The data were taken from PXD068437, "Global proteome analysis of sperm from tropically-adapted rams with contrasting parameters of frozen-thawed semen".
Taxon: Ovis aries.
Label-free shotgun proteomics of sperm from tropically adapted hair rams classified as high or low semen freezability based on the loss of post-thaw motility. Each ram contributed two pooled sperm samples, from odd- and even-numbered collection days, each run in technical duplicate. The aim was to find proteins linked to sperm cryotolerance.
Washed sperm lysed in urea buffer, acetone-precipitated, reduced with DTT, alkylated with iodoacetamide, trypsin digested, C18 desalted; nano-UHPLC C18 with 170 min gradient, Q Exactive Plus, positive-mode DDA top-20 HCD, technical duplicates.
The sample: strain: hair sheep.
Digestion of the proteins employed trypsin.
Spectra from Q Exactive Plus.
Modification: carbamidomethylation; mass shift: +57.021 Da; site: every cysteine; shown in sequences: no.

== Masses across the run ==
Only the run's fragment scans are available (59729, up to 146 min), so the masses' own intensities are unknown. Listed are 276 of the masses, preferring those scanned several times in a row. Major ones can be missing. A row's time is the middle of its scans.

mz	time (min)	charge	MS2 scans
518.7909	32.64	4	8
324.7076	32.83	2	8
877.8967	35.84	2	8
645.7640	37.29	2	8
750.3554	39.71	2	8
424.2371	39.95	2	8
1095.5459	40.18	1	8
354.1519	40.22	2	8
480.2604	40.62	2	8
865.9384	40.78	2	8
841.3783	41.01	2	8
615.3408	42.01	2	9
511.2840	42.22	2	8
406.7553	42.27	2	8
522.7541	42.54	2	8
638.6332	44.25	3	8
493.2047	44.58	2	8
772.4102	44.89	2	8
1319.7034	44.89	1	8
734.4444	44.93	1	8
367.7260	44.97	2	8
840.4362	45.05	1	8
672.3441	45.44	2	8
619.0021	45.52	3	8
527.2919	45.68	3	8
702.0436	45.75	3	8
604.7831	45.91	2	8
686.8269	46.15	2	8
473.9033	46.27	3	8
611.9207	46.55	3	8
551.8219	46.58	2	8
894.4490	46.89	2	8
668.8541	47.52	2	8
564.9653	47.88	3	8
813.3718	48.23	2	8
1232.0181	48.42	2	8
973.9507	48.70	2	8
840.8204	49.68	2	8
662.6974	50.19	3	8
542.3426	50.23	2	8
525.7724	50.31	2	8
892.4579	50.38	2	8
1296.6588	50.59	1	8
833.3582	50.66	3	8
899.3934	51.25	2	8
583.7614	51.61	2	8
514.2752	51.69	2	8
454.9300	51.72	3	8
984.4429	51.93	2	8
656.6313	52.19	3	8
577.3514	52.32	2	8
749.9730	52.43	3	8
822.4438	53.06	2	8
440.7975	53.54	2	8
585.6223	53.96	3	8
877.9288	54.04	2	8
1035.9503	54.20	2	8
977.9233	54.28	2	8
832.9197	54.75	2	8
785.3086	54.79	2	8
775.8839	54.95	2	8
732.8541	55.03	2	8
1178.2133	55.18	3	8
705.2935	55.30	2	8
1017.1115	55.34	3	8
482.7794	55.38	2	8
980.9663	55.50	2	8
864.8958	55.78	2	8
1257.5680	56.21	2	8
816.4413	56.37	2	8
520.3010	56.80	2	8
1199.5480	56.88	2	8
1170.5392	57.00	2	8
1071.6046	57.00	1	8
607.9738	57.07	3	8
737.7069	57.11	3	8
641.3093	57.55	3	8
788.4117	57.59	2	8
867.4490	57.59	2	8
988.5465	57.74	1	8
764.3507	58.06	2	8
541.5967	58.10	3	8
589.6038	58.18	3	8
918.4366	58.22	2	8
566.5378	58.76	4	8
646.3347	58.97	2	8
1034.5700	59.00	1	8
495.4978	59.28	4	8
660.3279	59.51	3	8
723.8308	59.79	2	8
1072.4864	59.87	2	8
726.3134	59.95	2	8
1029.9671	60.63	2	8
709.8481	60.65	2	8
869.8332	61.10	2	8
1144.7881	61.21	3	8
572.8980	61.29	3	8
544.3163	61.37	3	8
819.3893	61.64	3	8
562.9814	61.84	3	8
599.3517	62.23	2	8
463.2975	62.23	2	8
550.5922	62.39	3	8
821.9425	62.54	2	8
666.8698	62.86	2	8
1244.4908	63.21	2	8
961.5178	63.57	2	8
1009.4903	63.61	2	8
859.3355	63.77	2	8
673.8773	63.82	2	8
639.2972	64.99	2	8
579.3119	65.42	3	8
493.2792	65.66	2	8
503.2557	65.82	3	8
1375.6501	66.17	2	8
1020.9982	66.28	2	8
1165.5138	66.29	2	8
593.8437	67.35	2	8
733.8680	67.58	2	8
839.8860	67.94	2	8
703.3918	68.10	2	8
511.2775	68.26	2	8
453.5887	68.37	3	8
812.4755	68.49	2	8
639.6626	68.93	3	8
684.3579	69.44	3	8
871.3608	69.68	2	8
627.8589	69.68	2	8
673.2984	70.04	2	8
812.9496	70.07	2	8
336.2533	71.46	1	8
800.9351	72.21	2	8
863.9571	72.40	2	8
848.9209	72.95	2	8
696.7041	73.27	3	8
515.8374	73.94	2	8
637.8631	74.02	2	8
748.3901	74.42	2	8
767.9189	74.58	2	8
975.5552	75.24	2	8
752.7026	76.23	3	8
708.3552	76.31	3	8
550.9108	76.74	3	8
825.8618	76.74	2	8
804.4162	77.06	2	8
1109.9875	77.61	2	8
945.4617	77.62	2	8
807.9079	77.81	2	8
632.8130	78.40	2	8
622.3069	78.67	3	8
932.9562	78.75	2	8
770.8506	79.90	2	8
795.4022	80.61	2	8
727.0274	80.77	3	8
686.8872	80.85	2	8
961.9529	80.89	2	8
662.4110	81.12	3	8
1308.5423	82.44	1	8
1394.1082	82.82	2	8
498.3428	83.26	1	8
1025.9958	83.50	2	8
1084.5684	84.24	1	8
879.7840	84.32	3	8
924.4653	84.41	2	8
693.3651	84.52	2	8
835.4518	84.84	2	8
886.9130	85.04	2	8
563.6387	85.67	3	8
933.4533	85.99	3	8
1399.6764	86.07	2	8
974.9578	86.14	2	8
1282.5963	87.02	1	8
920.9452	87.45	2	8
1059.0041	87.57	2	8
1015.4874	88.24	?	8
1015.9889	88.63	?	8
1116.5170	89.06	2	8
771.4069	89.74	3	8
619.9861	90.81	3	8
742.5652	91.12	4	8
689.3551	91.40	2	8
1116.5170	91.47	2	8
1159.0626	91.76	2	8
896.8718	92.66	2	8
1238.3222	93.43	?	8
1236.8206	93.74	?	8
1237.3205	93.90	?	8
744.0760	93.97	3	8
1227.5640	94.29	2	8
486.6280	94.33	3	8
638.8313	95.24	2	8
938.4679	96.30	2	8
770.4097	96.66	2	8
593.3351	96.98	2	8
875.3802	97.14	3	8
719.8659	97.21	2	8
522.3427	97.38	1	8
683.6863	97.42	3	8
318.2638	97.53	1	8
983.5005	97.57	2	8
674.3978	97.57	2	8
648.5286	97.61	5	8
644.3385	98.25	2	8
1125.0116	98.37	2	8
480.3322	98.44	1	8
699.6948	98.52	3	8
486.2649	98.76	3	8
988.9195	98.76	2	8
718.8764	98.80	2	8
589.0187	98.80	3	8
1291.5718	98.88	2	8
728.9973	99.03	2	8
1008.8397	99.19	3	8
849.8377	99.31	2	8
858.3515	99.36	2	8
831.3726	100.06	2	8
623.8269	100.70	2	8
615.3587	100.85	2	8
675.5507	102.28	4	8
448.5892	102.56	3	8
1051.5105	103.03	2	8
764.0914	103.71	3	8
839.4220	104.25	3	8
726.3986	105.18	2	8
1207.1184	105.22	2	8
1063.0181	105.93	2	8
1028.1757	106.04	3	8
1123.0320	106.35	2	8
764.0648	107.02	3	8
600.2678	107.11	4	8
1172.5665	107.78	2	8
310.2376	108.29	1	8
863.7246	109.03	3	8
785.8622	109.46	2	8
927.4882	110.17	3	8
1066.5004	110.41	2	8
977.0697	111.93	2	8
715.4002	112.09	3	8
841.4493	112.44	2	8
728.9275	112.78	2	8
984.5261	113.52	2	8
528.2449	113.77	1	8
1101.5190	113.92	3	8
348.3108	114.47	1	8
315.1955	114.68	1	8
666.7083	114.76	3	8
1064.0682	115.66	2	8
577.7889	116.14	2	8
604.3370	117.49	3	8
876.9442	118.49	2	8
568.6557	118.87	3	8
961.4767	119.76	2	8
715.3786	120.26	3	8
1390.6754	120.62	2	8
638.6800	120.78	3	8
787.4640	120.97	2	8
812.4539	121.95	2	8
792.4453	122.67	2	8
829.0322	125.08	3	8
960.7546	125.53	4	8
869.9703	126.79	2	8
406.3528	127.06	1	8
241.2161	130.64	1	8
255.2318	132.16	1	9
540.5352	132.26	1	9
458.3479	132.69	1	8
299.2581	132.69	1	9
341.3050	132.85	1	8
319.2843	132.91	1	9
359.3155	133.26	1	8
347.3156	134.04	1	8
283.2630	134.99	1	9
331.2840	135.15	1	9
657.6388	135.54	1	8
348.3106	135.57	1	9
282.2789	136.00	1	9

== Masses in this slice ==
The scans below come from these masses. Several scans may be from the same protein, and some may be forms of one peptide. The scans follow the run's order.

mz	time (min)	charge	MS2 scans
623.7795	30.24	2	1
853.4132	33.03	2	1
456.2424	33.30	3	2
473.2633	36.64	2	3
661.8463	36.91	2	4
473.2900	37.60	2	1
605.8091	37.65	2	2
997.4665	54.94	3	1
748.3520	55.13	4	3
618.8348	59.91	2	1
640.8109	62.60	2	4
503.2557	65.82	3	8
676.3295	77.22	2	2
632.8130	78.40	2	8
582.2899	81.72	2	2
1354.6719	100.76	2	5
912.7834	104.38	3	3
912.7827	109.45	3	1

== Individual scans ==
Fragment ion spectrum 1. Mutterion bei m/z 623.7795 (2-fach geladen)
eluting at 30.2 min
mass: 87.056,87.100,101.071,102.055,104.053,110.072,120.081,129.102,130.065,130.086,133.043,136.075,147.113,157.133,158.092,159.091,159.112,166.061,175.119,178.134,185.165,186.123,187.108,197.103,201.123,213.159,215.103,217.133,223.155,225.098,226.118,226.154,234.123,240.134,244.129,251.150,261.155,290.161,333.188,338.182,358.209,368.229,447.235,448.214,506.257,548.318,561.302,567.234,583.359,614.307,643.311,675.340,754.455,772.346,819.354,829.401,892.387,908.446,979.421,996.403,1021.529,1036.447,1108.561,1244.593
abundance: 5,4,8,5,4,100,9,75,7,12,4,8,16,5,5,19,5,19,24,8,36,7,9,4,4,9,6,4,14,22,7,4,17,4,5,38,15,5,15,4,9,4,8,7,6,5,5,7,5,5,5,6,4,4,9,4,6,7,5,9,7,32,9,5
Best hit: LHSDMSEWNK (99%)
Protein: Beta-mannosidase (JEQ12_017242, A0A836AE47)
Fragment matches: 87.056 (imm(N)) | 102.055 (imm(E)) | 104.053 (imm(M)) | 110.072 (imm(H)) | 129.102 (y1-H2O) | 130.086 (y1-NH3) | 147.113 (y1) | 159.091 (imm(W)) | 223.155 (a2) | 244.129 (y2-NH3) | 251.150 (b2) | 261.155 (y2) | 338.182 (b3) | 447.235 (y3) | 567.234 (y9++) | 996.403 (y8)

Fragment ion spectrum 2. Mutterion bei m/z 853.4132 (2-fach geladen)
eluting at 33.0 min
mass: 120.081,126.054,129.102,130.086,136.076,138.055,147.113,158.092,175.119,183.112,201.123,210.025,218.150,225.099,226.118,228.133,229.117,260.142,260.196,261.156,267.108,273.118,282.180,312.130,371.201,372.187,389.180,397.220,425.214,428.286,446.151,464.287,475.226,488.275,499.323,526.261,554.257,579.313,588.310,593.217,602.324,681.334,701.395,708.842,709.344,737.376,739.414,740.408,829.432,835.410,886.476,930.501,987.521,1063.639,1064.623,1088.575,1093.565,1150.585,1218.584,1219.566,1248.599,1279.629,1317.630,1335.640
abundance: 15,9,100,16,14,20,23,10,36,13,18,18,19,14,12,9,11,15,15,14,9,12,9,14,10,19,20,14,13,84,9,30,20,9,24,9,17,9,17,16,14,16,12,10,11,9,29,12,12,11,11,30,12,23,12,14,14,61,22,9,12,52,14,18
Best hit: MKEVDEQMLNVQNK (90%)
Protein: Tubulin beta 4B class IVb (TUBB4B, A0AC11BR34)
Fragment matches: 129.102 (y1-H2O) | 130.086 (y1-NH3) | 147.113 (y1) | 260.142 (b2) | 261.156 (y2) | 371.201 (y3-H2O) | 372.187 (y3-NH3) | 389.180 (b3) | 488.275 (y4) | 602.324 (y5) | 829.432 (y7-NH3) | 1218.584 (y10) | 1317.630 (b11)

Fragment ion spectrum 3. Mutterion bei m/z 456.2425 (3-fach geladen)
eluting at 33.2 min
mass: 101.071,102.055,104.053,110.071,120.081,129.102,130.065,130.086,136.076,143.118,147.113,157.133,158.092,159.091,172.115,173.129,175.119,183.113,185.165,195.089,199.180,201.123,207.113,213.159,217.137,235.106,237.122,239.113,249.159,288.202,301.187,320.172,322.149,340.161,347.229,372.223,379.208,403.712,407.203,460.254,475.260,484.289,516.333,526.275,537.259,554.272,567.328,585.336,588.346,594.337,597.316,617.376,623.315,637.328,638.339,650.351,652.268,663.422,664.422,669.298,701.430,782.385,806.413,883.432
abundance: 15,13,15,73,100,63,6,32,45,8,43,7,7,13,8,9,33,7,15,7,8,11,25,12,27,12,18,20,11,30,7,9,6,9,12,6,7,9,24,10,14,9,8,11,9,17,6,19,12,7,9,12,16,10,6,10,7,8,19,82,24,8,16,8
Best hit: RYSFDITHTVK (99%)
Protein: Beta-mannosidase (JEQ12_017242, A0A836AE47)
Fragment matches: 110.071 (imm(H)) | 120.081 (imm(F)) | 129.102 (y1-H2O) | 130.086 (y1-NH3) | 136.076 (imm(Y)) | 147.113 (y1) | 173.129 (int(TV-CO)) | 183.113 (int(TV-H2O)) | 201.123 (int(TV)) | 207.113 (int(SF-CO)) | 235.106 (int(SF)) | 239.113 (int(TH)) | 320.172 (b2) | 322.149 (int(THT-H2O)) | 340.161 (int(THT)) | 347.229 (y3) | 379.208 (a3) | 407.203 (b3) | 484.289 (y4) | 526.275 (a4) | 554.272 (b4) | 567.328 (y5-H2O) | 585.336 (y5) | 652.268 (b5-NH3) | 669.298 (b5) | 782.385 (b6) | 883.432 (b7)

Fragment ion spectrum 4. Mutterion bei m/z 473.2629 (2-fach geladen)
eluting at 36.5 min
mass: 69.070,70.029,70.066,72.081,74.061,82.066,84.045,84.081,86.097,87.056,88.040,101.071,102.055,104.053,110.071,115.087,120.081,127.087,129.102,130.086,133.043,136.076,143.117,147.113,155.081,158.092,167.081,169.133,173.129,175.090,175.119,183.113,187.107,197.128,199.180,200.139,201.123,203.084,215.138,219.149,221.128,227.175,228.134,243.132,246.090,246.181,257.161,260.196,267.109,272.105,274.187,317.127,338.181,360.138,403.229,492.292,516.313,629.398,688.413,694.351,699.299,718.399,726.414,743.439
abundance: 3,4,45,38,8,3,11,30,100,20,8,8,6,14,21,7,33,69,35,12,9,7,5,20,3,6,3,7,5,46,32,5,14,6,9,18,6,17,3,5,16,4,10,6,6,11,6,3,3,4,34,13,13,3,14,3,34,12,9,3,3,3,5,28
Best hit: AMNIIEVR (99%)
Protein: Beta-mannosidase (JEQ12_017242, A0A836AE47)
Fragment matches: 72.081 (imm(V)) | 84.045 (imm(E-H2O)) | 86.097 (imm(L/I)) | 87.056 (imm(N)) | 102.055 (imm(E)) | 104.053 (imm(M)) | 158.092 (y1-NH3) | 175.090 (a2) | 175.119 (y1) | 199.180 (int(II-CO)) | 200.139 (int(NI-CO)) | 203.084 (b2) | 215.138 (int(IE-CO)) | 227.175 (int(II)) | 228.134 (int(NI)) | 243.132 (int(IE)) | 246.090 (int(MN)) | 257.161 (y2-NH3) | 274.187 (y2) | 317.127 (b3) | 403.229 (y3) | 516.313 (y4) | 629.398 (y5) | 726.414 (y6-NH3) | 743.439 (y6)

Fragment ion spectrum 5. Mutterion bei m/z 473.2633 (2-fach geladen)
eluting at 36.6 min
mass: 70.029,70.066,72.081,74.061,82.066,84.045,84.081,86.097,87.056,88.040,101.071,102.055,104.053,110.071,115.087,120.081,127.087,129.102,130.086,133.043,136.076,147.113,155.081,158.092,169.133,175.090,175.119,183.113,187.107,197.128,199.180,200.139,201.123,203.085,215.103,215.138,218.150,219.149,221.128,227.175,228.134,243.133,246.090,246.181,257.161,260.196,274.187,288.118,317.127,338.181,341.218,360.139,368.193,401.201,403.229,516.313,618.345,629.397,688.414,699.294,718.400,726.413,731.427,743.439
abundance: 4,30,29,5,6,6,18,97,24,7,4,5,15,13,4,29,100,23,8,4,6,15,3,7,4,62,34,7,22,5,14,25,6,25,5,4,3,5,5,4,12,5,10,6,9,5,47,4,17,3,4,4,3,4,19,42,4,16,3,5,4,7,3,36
Same precursor as scan 4 and at about the same time. The peaks in common include that scan's b2, b3, y1, y2, y3, y4, y5 and y6.
Best hit: AMNIIEVR (99%)
Protein: Beta-mannosidase (JEQ12_017242, A0A836AE47)
Fragment matches: 72.081 (imm(V)) | 84.045 (imm(E-H2O)) | 86.097 (imm(L/I)) | 87.056 (imm(N)) | 102.055 (imm(E)) | 104.053 (imm(M)) | 158.092 (y1-NH3) | 175.090 (a2) | 175.119 (y1) | 199.180 (int(II-CO)) | 200.139 (int(NI-CO)) | 203.085 (b2) | 215.138 (int(IE-CO)) | 227.175 (int(II)) | 228.134 (int(NI)) | 243.133 (int(IE)) | 246.090 (int(MN)) | 257.161 (y2-NH3) | 274.187 (y2) | 317.127 (b3) | 341.218 (int(NII)) | 403.229 (y3) | 516.313 (y4) | 629.397 (y5) | 726.413 (y6-NH3) | 743.439 (y6)

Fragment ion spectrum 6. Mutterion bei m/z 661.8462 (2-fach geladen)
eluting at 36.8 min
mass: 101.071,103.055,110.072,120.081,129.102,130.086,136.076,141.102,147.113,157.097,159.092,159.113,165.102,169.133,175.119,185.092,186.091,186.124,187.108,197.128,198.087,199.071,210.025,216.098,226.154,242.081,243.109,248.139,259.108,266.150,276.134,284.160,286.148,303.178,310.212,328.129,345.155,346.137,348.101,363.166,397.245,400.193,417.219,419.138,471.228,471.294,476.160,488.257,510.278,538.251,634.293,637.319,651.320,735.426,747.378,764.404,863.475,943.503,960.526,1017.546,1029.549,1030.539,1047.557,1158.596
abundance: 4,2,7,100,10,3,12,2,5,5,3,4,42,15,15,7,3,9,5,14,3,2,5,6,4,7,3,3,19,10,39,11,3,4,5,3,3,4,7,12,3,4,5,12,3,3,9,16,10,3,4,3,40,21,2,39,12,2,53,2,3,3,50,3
Best hit: FQSPVIYANQR (99%)
Protein: Beta-mannosidase (JEQ12_017242, A0A836AE47)
Fragment matches: 101.071 (imm(Q)) | 120.081 (imm(F)) | 136.076 (imm(Y)) | 157.097 (int(SP-CO)) | 169.133 (int(PV-CO)) | 175.119 (y1) | 185.092 (int(SP)) | 197.128 (int(PV)) | 198.087 (int(QS-H2O)) | 216.098 (int(QS)) | 243.109 (int(NQ)) | 248.139 (a2) | 259.108 (b2-NH3) | 266.150 (int(SPV-H2O)) | 276.134 (b2) | 284.160 (int(SPV)) | 286.148 (y2-NH3) | 303.178 (y2) | 310.212 (int(PVI)) | 345.155 (b3-H2O) | 346.137 (b3-NH3) | 363.166 (b3) | 397.245 (int(SPVI)) | 400.193 (y3-NH3) | 417.219 (y3) | 471.228 (y4-NH3) | 488.257 (y4) | 634.293 (y5-NH3) | 651.320 (y5) | 747.378 (y6-NH3) | 764.404 (y6) | 863.475 (y7) | 943.503 (y8-NH3) | 960.526 (y8) | 1029.549 (y9-H2O) | 1030.539 (y9-NH3) | 1047.557 (y9) | 1158.596 (y10-NH3)

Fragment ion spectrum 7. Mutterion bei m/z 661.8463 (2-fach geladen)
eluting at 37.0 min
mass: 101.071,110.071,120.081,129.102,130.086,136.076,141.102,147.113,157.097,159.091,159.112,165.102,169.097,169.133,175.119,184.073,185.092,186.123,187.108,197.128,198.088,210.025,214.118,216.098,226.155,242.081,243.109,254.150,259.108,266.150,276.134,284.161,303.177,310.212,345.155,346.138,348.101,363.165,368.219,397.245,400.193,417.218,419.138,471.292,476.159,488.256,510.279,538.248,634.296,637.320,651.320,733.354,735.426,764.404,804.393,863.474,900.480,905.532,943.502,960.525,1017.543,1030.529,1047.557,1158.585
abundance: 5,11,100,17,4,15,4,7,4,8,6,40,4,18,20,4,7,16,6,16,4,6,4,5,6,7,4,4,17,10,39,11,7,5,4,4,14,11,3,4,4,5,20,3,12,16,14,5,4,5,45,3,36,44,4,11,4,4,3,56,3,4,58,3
The same precursor as scan 6 and at about the same time. Shared peaks include that scan's y2, y3, y4, y5, y6, y7, y8 and y9.
Best hit: FQSPVIYANQR (99%)
Protein: Beta-mannosidase (JEQ12_017242, A0A836AE47)
Fragment matches: 101.071 (imm(Q)) | 120.081 (imm(F)) | 136.076 (imm(Y)) | 157.097 (int(SP-CO)) | 169.133 (int(PV-CO)) | 175.119 (y1) | 185.092 (int(SP)) | 197.128 (int(PV)) | 198.088 (int(QS-H2O)) | 216.098 (int(QS)) | 243.109 (int(NQ)) | 259.108 (b2-NH3) | 266.150 (int(SPV-H2O)) | 276.134 (b2) | 284.161 (int(SPV)) | 303.177 (y2) | 310.212 (int(PVI)) | 345.155 (b3-H2O) | 346.138 (b3-NH3) | 363.165 (b3) | 397.245 (int(SPVI)) | 400.193 (y3-NH3) | 417.218 (y3) | 488.256 (y4) | 634.296 (y5-NH3) | 651.320 (y5) | 764.404 (y6) | 863.474 (y7) | 943.502 (y8-NH3) | 960.525 (y8) | 1030.529 (y9-NH3) | 1047.557 (y9) | 1158.585 (y10-NH3)

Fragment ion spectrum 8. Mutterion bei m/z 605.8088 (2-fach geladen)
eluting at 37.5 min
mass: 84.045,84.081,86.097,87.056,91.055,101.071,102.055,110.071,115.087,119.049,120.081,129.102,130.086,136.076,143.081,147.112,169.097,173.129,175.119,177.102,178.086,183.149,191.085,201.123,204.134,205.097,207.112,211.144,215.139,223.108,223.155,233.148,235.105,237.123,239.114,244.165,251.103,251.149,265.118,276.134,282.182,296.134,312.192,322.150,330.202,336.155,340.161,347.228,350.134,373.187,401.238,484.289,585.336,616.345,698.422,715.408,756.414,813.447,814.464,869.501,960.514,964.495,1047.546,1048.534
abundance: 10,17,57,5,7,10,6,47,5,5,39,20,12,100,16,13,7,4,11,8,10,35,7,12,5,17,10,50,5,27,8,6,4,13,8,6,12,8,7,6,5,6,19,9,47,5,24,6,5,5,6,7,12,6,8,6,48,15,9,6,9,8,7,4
Relative to scan 3, this peptide measures about 156.10 Da lighter. Recurring here: scan 3's y1, y3, y4 and y5. Moved by the same mass: scan 3's b3 to 251.103 (b2 here).
Best hit: YSFDITHTVK (99%)
Protein: Beta-mannosidase (JEQ12_017242, A0A836AE47)
Fragment matches: 84.081 (imm(K-NH3)) | 86.097 (imm(L/I)) | 110.071 (imm(H)) | 120.081 (imm(F)) | 129.102 (y1-H2O) | 130.086 (y1-NH3) | 136.076 (imm(Y)) | 147.112 (y1) | 173.129 (int(TV-CO)) | 201.123 (int(TV)) | 215.139 (int(IT)) | 223.108 (a2) | 239.114 (int(TH)) | 251.103 (b2) | 322.150 (int(THT-H2O)) | 330.202 (y3-NH3) | 340.161 (int(THT)) | 347.228 (y3) | 350.134 (int(SFD)) | 484.289 (y4) | 585.336 (y5) | 698.422 (y6) | 813.447 (y7) | 960.514 (y8) | 1047.546 (y9)

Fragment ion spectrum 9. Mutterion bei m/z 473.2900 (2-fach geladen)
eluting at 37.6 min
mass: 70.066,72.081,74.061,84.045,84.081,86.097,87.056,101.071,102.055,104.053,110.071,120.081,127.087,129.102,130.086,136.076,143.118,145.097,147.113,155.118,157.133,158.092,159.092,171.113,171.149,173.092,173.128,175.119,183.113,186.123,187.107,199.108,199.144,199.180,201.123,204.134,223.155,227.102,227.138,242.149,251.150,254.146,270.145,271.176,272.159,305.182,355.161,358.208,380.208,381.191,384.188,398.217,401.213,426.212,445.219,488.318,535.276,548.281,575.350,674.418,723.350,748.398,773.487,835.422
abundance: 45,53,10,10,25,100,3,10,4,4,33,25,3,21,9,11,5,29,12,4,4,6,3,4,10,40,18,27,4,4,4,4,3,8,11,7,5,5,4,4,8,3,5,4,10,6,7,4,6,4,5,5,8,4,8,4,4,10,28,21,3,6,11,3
Best hit: TAVVSISLR (99%)
Protein: Beta-mannosidase (JEQ12_017242, A0A836AE47)
Fragment matches: 72.081 (imm(V)) | 74.061 (a1) | 86.097 (imm(L/I)) | 143.118 (int(AV-CO)) | 145.097 (a2) | 158.092 (y1-NH3) | 171.113 (int(AV)) | 171.149 (int(VV-CO)) | 173.092 (b2) | 173.128 (int(SI-CO)) | 175.119 (y1) | 183.113 (int(SI-H2O)) | 187.107 (int(VS)) | 199.144 (int(VV)) | 201.123 (int(SI)) | 271.176 (y2-NH3) | 272.159 (b3) | 358.208 (y3-NH3) | 488.318 (y4) | 575.350 (y5) | 674.418 (y6) | 773.487 (y7)

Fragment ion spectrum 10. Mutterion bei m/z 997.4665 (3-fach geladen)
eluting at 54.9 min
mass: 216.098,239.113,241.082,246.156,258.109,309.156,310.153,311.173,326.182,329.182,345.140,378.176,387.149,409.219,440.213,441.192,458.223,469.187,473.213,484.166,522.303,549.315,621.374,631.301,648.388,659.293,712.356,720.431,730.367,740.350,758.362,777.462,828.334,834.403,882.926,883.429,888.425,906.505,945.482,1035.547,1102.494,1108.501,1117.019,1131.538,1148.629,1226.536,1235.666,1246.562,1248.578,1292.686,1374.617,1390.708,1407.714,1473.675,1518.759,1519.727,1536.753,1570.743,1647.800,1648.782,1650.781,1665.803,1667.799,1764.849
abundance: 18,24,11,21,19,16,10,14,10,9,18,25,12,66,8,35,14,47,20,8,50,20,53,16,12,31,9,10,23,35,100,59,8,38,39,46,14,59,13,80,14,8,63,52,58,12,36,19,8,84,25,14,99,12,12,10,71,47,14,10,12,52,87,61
Best hit: HTAYWVPPNCPPPVQDGECHVNFIR (99%)
Protein: Beta-mannosidase (JEQ12_017242, A0A836AE47)
Fragment matches: 239.113 (b2) | 309.156 (int(PPN)) | 310.153 (b3) | 440.213 (int(PVQD)) | 469.187 (int(PPNC)) | 473.213 (b4) | 549.315 (y4) | 631.301 (a5) | 648.388 (y5) | 659.293 (b5) | 730.367 (a6) | 740.350 (b6-H2O) | 758.362 (b6) | 834.403 (y14++) | 882.926 (y15++) | 883.429 (y15++ isotope) | 945.482 (y7) | 1108.501 (y19-NH3++) | 1117.019 (y19++) | 1131.538 (y9) | 1226.536 (b10) | 1246.562 (y10) | 1374.617 (y11) | 1473.675 (y12) | 1570.743 (y13) | 1650.781 (y14-NH3) | 1667.799 (y14) | 1764.849 (y15)
Probable co-eluting peptide: LSQEEDGSLEEGVVIYAR, charge 2, m/z 997.49; its peaks: 246.156 (y2) | 329.182 (b3) | 409.219 (y3) | 458.223 (b4) | 522.303 (y4) | 621.374 (y5) | 777.462 (y7) | 906.505 (y8) | 1035.547 (y9) | 1148.629 (y10) | 1235.666 (y11) | 1292.686 (y12) | 1407.714 (y13) | 1536.753 (y14) | 1665.803 (y15)

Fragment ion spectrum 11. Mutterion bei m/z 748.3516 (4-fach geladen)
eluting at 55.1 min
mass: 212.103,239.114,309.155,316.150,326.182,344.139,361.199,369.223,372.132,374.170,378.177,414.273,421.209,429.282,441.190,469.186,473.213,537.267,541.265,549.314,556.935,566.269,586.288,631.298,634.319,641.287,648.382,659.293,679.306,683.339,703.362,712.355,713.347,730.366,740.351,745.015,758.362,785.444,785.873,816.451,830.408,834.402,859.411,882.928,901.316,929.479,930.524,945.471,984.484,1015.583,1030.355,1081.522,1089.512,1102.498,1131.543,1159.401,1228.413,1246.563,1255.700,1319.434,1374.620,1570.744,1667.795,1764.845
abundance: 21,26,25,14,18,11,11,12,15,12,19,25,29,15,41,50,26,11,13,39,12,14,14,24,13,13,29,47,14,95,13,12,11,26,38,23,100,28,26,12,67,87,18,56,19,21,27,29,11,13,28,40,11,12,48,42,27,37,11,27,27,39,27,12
Same neutral mass as scan 10, in a different charge state and at about the same time. Shared peaks include scan 10's y9, y10, y11, y13, y14, y14++, y15 and y15++.
Best hit: HTAYWVPPNCPPPVQDGECHVNFIR (99%)
Protein: Beta-mannosidase (JEQ12_017242, A0A836AE47)
Fragment matches: 212.103 (int(PN)) | 239.114 (b2) | 309.155 (int(PPN)) | 372.132 (int(PNC)) | 469.186 (int(PPNC)) | 473.213 (b4) | 537.267 (int(PPVQD)) | 549.314 (y4) | 566.269 (y9++) | 631.298 (a5) | 634.319 (int(PPPVQD)) | 641.287 (b5-H2O) | 648.382 (y5) | 659.293 (b5) | 679.306 (y11-NH3++) | 730.366 (a6) | 740.351 (b6-H2O) | 745.015 (y19+++) | 758.362 (b6) | 785.444 (y6) | 785.873 (y13++) | 834.402 (y14++) | 882.928 (y15++) | 945.471 (y7) | 1131.543 (y9) | 1246.563 (y10) | 1374.620 (y11) | 1570.744 (y13) | 1667.795 (y14) | 1764.845 (y15)

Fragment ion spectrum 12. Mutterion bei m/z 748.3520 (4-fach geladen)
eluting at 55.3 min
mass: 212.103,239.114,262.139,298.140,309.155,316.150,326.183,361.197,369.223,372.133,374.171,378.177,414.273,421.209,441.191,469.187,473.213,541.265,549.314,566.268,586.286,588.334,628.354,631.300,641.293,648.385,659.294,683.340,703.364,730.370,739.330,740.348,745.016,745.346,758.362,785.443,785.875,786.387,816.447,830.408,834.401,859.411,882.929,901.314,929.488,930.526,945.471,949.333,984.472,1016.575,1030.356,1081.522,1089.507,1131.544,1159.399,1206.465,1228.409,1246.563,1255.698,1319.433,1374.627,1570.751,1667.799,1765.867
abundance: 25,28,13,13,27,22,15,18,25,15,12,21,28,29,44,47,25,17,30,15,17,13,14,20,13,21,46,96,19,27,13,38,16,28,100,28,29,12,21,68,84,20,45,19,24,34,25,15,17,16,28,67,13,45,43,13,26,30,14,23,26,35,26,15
The same neutral mass as scan 10, in a different charge state and at about the same time. Shared peaks include scan 10's y7, y9, y10, y11, y13, y14, y14++ and y15++.
Best hit: HTAYWVPPNCPPPVQDGECHVNFIR (99%)
Protein: Beta-mannosidase (JEQ12_017242, A0A836AE47)
Fragment matches: 239.114 (b2) | 309.155 (int(PPN)) | 372.133 (int(PNC)) | 469.187 (int(PPNC)) | 473.213 (b4) | 549.314 (y4) | 566.268 (y9++) | 631.300 (a5) | 648.385 (y5) | 659.294 (b5) | 730.370 (a6) | 740.348 (b6-H2O) | 745.016 (y19+++) | 745.346 (y19+++ isotope) | 758.362 (b6) | 785.443 (y6) | 785.875 (y13++) | 834.401 (y14++) | 882.929 (y15++) | 945.471 (y7) | 1131.544 (y9) | 1246.563 (y10) | 1374.627 (y11) | 1570.751 (y13) | 1667.799 (y14)

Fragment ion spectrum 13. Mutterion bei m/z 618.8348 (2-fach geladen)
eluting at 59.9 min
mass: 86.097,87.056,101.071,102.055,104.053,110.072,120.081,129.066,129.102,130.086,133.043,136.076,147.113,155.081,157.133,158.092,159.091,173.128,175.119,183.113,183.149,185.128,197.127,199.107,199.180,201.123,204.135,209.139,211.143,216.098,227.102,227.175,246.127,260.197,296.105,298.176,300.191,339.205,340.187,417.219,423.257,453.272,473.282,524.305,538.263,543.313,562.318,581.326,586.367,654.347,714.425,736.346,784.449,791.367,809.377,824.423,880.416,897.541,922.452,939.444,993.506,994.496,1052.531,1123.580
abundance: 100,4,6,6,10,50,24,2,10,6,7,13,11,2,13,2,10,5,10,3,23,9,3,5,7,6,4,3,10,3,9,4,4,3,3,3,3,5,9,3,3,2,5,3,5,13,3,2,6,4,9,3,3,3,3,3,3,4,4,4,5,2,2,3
Best hit: IALDNWTYIK (95%)
Protein: Beta-mannosidase (JEQ12_017242, A0A836AE47)
Fragment matches: 86.097 (imm(L/I)) | 87.056 (imm(N)) | 129.102 (y1-H2O) | 130.086 (y1-NH3) | 136.076 (imm(Y)) | 147.113 (y1) | 157.133 (a2) | 159.091 (imm(W)) | 185.128 (b2) | 260.197 (y2) | 423.257 (y3) | 524.305 (y4) | 824.423 (y6) | 939.444 (y7) | 1052.531 (y8) | 1123.580 (y9)

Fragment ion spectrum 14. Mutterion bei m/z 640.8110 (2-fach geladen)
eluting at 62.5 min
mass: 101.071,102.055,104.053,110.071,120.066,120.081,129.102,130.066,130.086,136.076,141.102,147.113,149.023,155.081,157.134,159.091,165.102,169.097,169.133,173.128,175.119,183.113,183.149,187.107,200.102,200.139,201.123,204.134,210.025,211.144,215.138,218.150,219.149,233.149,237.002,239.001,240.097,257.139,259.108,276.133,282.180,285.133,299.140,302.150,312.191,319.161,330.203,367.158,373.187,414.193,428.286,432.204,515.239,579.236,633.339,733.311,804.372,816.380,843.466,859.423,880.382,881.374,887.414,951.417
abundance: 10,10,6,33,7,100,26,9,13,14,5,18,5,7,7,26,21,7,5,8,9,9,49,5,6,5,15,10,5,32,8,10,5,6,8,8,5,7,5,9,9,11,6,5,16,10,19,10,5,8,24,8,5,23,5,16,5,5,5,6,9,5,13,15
Best hit: HFFM(ox)PGFAPLT (98%)
Protein: Tubulin beta 4B class IVb (TUBB4B, A0AC11BR34)
Fragment matches: 102.055 (y1-H2O) | 104.053 (imm(M)) | 110.071 (imm(H)) | 120.066 (y1) | 120.081 (imm(F)) | 215.138 (y2-H2O) | 233.149 (y2) | 257.139 (a2) | 276.133 (int(GFA)) | 282.180 (int(APL)) | 285.133 (b2) | 302.150 (int(PGF)) | 312.191 (y3-H2O) | 330.203 (y3) | 367.158 (b6++) | 373.187 (int(PGFA)) | 414.193 (b3-H2O) | 432.204 (b3) | 515.239 (b4-CH4SO) | 579.236 (b4) | 733.311 (b6) | 816.380 (b7-CH4SO) | 880.382 (b7) | 887.414 (b8-CH4SO) | 951.417 (b8)

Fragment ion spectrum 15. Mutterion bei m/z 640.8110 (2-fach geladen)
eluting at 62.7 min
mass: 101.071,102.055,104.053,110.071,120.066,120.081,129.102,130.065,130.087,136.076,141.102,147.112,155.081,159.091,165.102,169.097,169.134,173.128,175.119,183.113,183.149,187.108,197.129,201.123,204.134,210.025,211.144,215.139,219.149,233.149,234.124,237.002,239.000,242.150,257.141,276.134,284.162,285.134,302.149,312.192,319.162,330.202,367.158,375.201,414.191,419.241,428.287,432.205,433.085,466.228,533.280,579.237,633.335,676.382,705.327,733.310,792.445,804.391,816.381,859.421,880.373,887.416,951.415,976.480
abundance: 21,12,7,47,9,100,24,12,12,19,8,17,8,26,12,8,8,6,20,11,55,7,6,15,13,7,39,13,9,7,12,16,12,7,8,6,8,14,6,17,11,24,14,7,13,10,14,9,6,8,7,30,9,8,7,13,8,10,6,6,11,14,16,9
Same precursor as scan 14 and at about the same time. Shared peaks include scan 14's b4, b6, b6++, b7, b8, y1, y2 and y3.
Best hit: HFFM(ox)PGFAPLT (98%)
Protein: Tubulin beta 4B class IVb (TUBB4B, A0AC11BR34)
Fragment matches: 102.055 (y1-H2O) | 104.053 (imm(M)) | 110.071 (imm(H)) | 120.066 (y1) | 120.081 (imm(F)) | 215.139 (y2-H2O) | 233.149 (y2) | 257.141 (a2) | 276.134 (int(GFA)) | 285.134 (b2) | 302.149 (int(PGF)) | 312.192 (y3-H2O) | 330.202 (y3) | 367.158 (b6++) | 414.191 (b3-H2O) | 432.205 (b3) | 579.237 (b4) | 733.310 (b6) | 816.381 (b7-CH4SO) | 880.373 (b7) | 887.416 (b8-CH4SO) | 951.415 (b8)

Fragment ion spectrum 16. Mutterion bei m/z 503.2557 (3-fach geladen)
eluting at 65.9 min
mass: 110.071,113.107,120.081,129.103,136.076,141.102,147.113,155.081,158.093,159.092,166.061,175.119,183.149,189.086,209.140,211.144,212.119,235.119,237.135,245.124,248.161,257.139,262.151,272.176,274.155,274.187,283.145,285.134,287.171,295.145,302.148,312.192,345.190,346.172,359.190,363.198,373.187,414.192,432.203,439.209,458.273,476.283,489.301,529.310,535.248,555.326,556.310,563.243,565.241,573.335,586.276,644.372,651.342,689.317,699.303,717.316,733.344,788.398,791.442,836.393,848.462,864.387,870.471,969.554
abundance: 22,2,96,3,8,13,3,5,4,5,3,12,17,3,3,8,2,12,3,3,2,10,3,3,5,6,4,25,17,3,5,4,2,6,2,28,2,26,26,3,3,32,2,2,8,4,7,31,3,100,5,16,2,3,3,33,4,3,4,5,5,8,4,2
Best hit: HFFMPGFAPLTSR (99%)
Protein: Tubulin beta 4B class IVb (TUBB4B, A0AC11BR34)
Fragment matches: 110.071 (imm(H)) | 120.081 (imm(F)) | 155.081 (int(PG)) | 158.093 (y1-NH3) | 175.119 (y1) | 183.149 (int(PL-CO)) | 189.086 (int(TS)) | 211.144 (int(PL)) | 245.124 (y2-NH3) | 257.139 (a2) | 262.151 (y2) | 285.134 (b2) | 287.171 (y5++) | 295.145 (int(FF)) | 302.148 (int(PGF)) | 312.192 (int(PLT)) | 345.190 (y3-H2O) | 346.172 (y3-NH3) | 363.198 (y3) | 373.187 (int(PGFA)) | 414.192 (b3-H2O) | 432.203 (b3) | 458.273 (y4-H2O) | 476.283 (y4) | 535.248 (a4) | 555.326 (y5-H2O) | 556.310 (y5-NH3) | 563.243 (b4) | 573.335 (y5) | 644.372 (y6) | 699.303 (b6-H2O) | 717.316 (b6) | 791.442 (y7) | 836.393 (a7) | 848.462 (y8) | 864.387 (b7)

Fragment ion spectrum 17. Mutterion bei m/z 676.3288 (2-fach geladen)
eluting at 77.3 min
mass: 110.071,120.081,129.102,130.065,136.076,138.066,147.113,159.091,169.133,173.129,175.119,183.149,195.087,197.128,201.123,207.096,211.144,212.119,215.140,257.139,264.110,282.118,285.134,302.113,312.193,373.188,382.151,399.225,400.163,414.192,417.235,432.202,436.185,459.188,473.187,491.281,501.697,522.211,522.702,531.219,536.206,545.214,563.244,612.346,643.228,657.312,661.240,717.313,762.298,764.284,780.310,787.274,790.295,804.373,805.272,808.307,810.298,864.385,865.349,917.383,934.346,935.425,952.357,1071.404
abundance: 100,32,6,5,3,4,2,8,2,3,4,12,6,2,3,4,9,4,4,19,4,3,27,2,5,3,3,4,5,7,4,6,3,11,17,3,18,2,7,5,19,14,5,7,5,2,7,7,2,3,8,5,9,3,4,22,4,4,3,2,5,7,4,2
Relative to scan 16, this peptide measures about 156.10 Da lighter. The peaks in common include scan 16's b2, b3, b4, b6 and b7. Shifted by that mass: scan 16's y3 to 207.096 (y2 here), y5 to 417.235 (y4 here).
Best hit: HFFMPGFAPLTS (99%)
Protein: Tubulin beta 4B class IVb (TUBB4B, A0AC11BR34)
Fragment matches: 110.071 (imm(H)) | 120.081 (imm(F)) | 183.149 (int(PL-CO)) | 197.128 (int(LT-H2O)) | 207.096 (y2) | 211.144 (int(PL)) | 215.140 (int(LT)) | 257.139 (a2) | 285.134 (b2) | 312.193 (int(PLT)) | 373.188 (int(PGFA)) | 399.225 (y4-H2O) | 414.192 (b3-H2O) | 417.235 (y4) | 432.202 (b3) | 563.244 (b4) | 717.313 (b6) | 864.385 (b7) | 935.425 (b8)

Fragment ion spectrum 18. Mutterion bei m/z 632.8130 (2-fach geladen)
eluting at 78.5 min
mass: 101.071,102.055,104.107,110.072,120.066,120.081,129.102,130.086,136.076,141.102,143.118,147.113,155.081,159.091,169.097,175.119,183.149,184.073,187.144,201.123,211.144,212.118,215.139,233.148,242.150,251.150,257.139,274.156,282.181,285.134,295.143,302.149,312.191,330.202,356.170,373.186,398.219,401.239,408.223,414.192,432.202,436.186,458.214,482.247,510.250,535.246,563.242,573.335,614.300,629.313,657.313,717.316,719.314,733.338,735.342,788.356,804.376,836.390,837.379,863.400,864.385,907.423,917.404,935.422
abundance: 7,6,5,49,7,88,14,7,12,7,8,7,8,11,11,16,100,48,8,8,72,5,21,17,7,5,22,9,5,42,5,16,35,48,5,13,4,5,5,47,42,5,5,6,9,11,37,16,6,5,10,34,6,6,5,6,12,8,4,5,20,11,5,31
Compared with scan 14, this peptide measures about 16.00 Da lighter. The peaks in common include that scan's b2, b3, y1, y2 and y3. Moved by the same mass: scan 14's b4 to 563.242, b6 to 717.316, b7 to 864.385, b8 to 935.422.
Best hit: HFFMPGFAPLT (99%)
Protein: Tubulin beta 4B class IVb (TUBB4B, A0AC11BR34)
Fragment matches: 102.055 (y1-H2O) | 110.072 (imm(H)) | 120.066 (y1) | 120.081 (imm(F)) | 141.102 (int(AP-CO)) | 155.081 (int(PG)) | 169.097 (int(AP)) | 183.149 (int(PL-CO)) | 211.144 (int(PL)) | 215.139 (y2-H2O) | 233.148 (y2) | 257.139 (a2) | 282.181 (int(APL)) | 285.134 (b2) | 295.143 (int(FF)) | 302.149 (int(PGF)) | 312.191 (y3-H2O) | 330.202 (y3) | 373.186 (int(PGFA)) | 401.239 (y4) | 414.192 (b3-H2O) | 432.202 (b3) | 535.246 (a4) | 563.242 (b4) | 717.316 (b6) | 836.390 (a7) | 864.385 (b7) | 907.423 (a8) | 917.404 (b8-H2O) | 935.422 (b8)

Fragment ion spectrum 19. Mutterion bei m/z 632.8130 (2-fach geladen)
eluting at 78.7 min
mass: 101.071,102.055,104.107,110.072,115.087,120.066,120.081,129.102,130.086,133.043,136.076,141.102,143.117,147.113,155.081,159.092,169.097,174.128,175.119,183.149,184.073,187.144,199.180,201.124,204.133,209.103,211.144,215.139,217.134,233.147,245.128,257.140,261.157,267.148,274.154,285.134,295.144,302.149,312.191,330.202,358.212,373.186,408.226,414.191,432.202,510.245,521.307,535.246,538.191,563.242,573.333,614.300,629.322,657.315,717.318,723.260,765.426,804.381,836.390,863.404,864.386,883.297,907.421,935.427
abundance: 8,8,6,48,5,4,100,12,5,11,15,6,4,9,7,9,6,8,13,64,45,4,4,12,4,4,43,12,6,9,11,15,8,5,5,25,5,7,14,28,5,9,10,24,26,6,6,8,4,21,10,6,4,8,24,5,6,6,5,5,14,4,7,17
The same precursor as scan 18 and at about the same time. Shared peaks include that scan's b3, b4, b6, b7, b8, y1, y2 and y3.
Best hit: HFFMPGFAPLT (99%)
Protein: Tubulin beta 4B class IVb (TUBB4B, A0AC11BR34)
Fragment matches: 102.055 (y1-H2O) | 110.072 (imm(H)) | 120.066 (y1) | 120.081 (imm(F)) | 141.102 (int(AP-CO)) | 155.081 (int(PG)) | 169.097 (int(AP)) | 183.149 (int(PL-CO)) | 211.144 (int(PL)) | 215.139 (y2-H2O) | 233.147 (y2) | 257.140 (a2) | 267.148 (int(FF-CO)) | 285.134 (b2) | 295.144 (int(FF)) | 302.149 (int(PGF)) | 312.191 (y3-H2O) | 330.202 (y3) | 373.186 (int(PGFA)) | 414.191 (b3-H2O) | 432.202 (b3) | 535.246 (a4) | 563.242 (b4) | 717.318 (b6) | 836.390 (a7) | 864.386 (b7) | 907.421 (a8) | 935.427 (b8)

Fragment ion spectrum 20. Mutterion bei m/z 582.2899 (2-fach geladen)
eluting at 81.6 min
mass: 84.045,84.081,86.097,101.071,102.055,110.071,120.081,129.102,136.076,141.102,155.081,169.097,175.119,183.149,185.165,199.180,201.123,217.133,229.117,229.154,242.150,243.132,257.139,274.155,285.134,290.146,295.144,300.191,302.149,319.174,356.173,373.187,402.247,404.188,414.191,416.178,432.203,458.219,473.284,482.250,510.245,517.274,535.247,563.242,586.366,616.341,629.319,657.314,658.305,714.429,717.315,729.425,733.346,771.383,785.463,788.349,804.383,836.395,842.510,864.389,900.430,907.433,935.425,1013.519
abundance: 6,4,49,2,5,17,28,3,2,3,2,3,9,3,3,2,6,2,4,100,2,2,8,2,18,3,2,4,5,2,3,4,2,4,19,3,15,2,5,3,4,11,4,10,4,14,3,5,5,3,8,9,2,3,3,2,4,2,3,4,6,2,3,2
Relative to scan 18, the neutral mass is about 101.05 Da lighter. Shared peaks include scan 18's b2, b3, b4, b6, b7 and b8. Moved by the same mass: scan 18's y3 to 229.154 (y2 here), y4 to 300.191 (y3 here).
Best hit: HFFMPGFAPL (99%)
Protein: Tubulin beta 4B class IVb (TUBB4B, A0AC11BR34)
Fragment matches: 86.097 (imm(L/I)) | 110.071 (imm(H)) | 120.081 (imm(F)) | 141.102 (int(AP-CO)) | 155.081 (int(PG)) | 169.097 (int(AP)) | 229.154 (y2) | 257.139 (a2) | 285.134 (b2) | 295.144 (int(FF)) | 300.191 (y3) | 302.149 (int(PGF)) | 373.187 (int(PGFA)) | 414.191 (b3-H2O) | 432.203 (b3) | 535.247 (a4) | 563.242 (b4) | 717.315 (b6) | 836.395 (a7) | 864.389 (b7) | 907.433 (a8) | 935.425 (b8)

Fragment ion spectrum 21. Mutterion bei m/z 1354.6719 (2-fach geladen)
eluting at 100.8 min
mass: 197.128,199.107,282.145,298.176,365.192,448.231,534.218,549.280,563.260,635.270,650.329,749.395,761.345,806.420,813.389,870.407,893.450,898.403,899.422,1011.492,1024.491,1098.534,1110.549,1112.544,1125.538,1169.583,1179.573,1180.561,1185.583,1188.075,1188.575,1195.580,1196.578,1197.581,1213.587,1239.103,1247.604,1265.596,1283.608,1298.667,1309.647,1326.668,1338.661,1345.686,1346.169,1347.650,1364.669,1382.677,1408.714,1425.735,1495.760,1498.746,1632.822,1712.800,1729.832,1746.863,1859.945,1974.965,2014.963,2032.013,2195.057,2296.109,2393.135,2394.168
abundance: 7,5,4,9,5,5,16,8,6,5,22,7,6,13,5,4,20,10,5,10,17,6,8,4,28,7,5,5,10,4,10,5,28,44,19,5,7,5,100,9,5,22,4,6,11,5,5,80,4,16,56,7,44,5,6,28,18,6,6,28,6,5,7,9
Best hit: LTTPTYGDLNHLVSATMSGVTTCLR (99%)
Protein: Tubulin beta 4B class IVb (TUBB4B, A0AC11BR34)
Fragment matches: 197.128 (b2-H2O) | 199.107 (int(TP)) | 298.176 (b3-H2O) | 365.192 (int(LNH)) | 448.231 (y3) | 534.218 (int(PTYGD)) | 549.280 (y4) | 650.329 (y5) | 749.395 (y6) | 806.420 (y7) | 893.450 (y8) | 1024.491 (y9) | 1125.538 (y10) | 1185.583 (a11) | 1188.075 (y22-H2O++) | 1188.575 (y22-NH3++) | 1195.580 (b11-H2O) | 1196.578 (y11) | 1213.587 (b11) | 1239.103 (y23-NH3++) | 1247.604 (y23++) | 1265.596 (y12-H2O) | 1283.608 (y12) | 1298.667 (a12) | 1309.647 (b12-NH3) | 1326.668 (b12) | 1346.169 (precursor-NH3++) | 1364.669 (y13-H2O) | 1382.677 (y13) | 1408.714 (b13-NH3) | 1425.735 (b13) | 1495.760 (y14) | 1632.822 (y15) | 1729.832 (y16-NH3) | 1746.863 (y16) | 1859.945 (y17) | 1974.965 (y18) | 2014.963 (y19-NH3) | 2195.057 (y20) | 2296.109 (y21)

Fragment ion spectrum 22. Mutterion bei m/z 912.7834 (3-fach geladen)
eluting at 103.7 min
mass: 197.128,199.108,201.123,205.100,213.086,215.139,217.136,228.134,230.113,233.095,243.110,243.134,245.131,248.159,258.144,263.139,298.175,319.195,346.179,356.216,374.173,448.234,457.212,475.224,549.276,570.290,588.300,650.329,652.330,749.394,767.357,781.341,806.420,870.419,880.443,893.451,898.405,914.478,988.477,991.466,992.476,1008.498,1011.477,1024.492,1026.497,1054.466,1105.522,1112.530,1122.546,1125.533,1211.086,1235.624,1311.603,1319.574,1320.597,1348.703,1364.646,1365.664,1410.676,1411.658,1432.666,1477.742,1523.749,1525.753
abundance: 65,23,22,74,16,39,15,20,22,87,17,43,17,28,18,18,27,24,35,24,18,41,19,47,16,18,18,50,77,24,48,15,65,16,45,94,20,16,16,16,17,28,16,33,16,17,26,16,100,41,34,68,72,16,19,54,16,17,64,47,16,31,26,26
Against scan 21, this peptide measures about 28.00 Da heavier. Recurring here: that scan's y3, y4, y5, y6, y7, y8, y9 and y10. Shifted by that mass: scan 21's y12 to 1311.603, y13 to 1410.676, y14 to 1523.749.
Best hit: LTTPTYGDLNHLVS(fo)ATMSGVTTCLR (85%)
Protein: Tubulin beta 4B class IVb (TUBB4B, A0AC11BR34)
Fragment matches: 197.128 (b2-H2O) | 215.139 (b2) | 258.144 (int(GVT)) | 298.175 (b3-H2O) | 448.234 (y3) | 549.276 (y4) | 650.329 (y5) | 749.394 (y6) | 806.420 (y7) | 893.451 (y8) | 1024.492 (y9) | 1125.533 (y10) | 1211.086 (y22++) | 1311.603 (y12) | 1410.676 (y13) | 1523.749 (y14)

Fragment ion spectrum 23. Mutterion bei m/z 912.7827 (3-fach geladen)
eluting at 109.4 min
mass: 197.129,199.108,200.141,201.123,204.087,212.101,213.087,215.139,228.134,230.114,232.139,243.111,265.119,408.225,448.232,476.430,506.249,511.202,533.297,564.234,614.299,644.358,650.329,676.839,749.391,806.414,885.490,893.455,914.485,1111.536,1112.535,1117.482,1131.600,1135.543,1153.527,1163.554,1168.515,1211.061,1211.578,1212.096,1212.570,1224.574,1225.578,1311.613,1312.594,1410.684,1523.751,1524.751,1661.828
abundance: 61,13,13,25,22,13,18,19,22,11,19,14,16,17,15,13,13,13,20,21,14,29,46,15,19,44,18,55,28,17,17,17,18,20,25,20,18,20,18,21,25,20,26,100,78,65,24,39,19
Same precursor as scan 22, but 6 min later. A modification may sit on another residue here, which would move the fragments between the two sites. Shared peaks include scan 22's y5, y6, y7, y8, y12, y13, y14 and y22++.
Best hit: LTTPTYGDLNHLVSAT(fo)MSGVTTCLR (85%)
Protein: Tubulin beta 4B class IVb (TUBB4B, A0AC11BR34)
Fragment matches: 197.129 (b2-H2O) | 199.108 (int(TP)) | 200.141 (int(LN-CO)) | 201.123 (int(VT)) | 215.139 (b2) | 228.134 (int(LN)) | 265.119 (int(TY)) | 448.232 (y3) | 650.329 (y5) | 749.391 (y6) | 806.414 (y7) | 893.455 (y8) | 1135.543 (y10-H2O) | 1153.527 (y10) | 1211.061 (y22++) | 1224.574 (y11) | 1225.578 (y11 isotope) | 1311.613 (y12) | 1410.684 (y13) | 1523.751 (y14) | 1524.751 (y14 isotope)

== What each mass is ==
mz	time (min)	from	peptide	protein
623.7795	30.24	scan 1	LHSDMSEWNK	Beta-mannosidase (A0A836AE47)
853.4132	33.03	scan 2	MKEVDEQMLNVQNK	TUBB4B
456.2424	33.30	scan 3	RYSFDITHTVK	Beta-mannosidase (A0A836AE47)
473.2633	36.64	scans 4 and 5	AMNIIEVR	Beta-mannosidase (A0A836AE47)
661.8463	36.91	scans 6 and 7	FQSPVIYANQR	Beta-mannosidase (A0A836AE47)
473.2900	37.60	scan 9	TAVVSISLR	Beta-mannosidase (A0A836AE47)
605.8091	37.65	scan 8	YSFDITHTVK	Beta-mannosidase (A0A836AE47)
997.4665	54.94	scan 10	HTAYWVPPNCPPPVQDGECHVNFIR	Beta-mannosidase (A0A836AE47)
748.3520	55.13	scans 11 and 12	HTAYWVPPNCPPPVQDGECHVNFIR	Beta-mannosidase (A0A836AE47)
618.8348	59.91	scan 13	IALDNWTYIK	Beta-mannosidase (A0A836AE47)
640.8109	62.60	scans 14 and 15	HFFM(ox)PGFAPLT	TUBB4B
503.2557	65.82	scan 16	HFFMPGFAPLTSR	TUBB4B
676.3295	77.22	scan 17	HFFMPGFAPLTS	TUBB4B
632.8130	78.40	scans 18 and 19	HFFMPGFAPLT	TUBB4B
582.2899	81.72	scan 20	HFFMPGFAPL	TUBB4B
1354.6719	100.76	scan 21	LTTPTYGDLNHLVSATMSGVTTCLR	TUBB4B
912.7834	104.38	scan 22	LTTPTYGDLNHLVS(fo)ATMSGVTTCLR	TUBB4B
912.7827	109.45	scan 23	LTTPTYGDLNHLVSAT(fo)MSGVTTCLR	TUBB4B

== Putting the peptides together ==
- Scans 1, 3, 4, 5, 6, 7, 8, 9, 10, 11, 12 and 13: 8 peptides of Beta-mannosidase (JEQ12_017242, A0A836AE47). These scans cover residues 18-26, 73-82, 86-95, 125-154 and 158-182 of its 879 residues.
- Scans 2, 14, 15, 16, 17, 18, 19, 20, 21, 22 and 23: 6 peptides of Tubulin beta 4B class IVb (TUBB4B, A0AC11BR34). These scans cover residues 294-318, 341-353 and 400-413 of its 522 residues.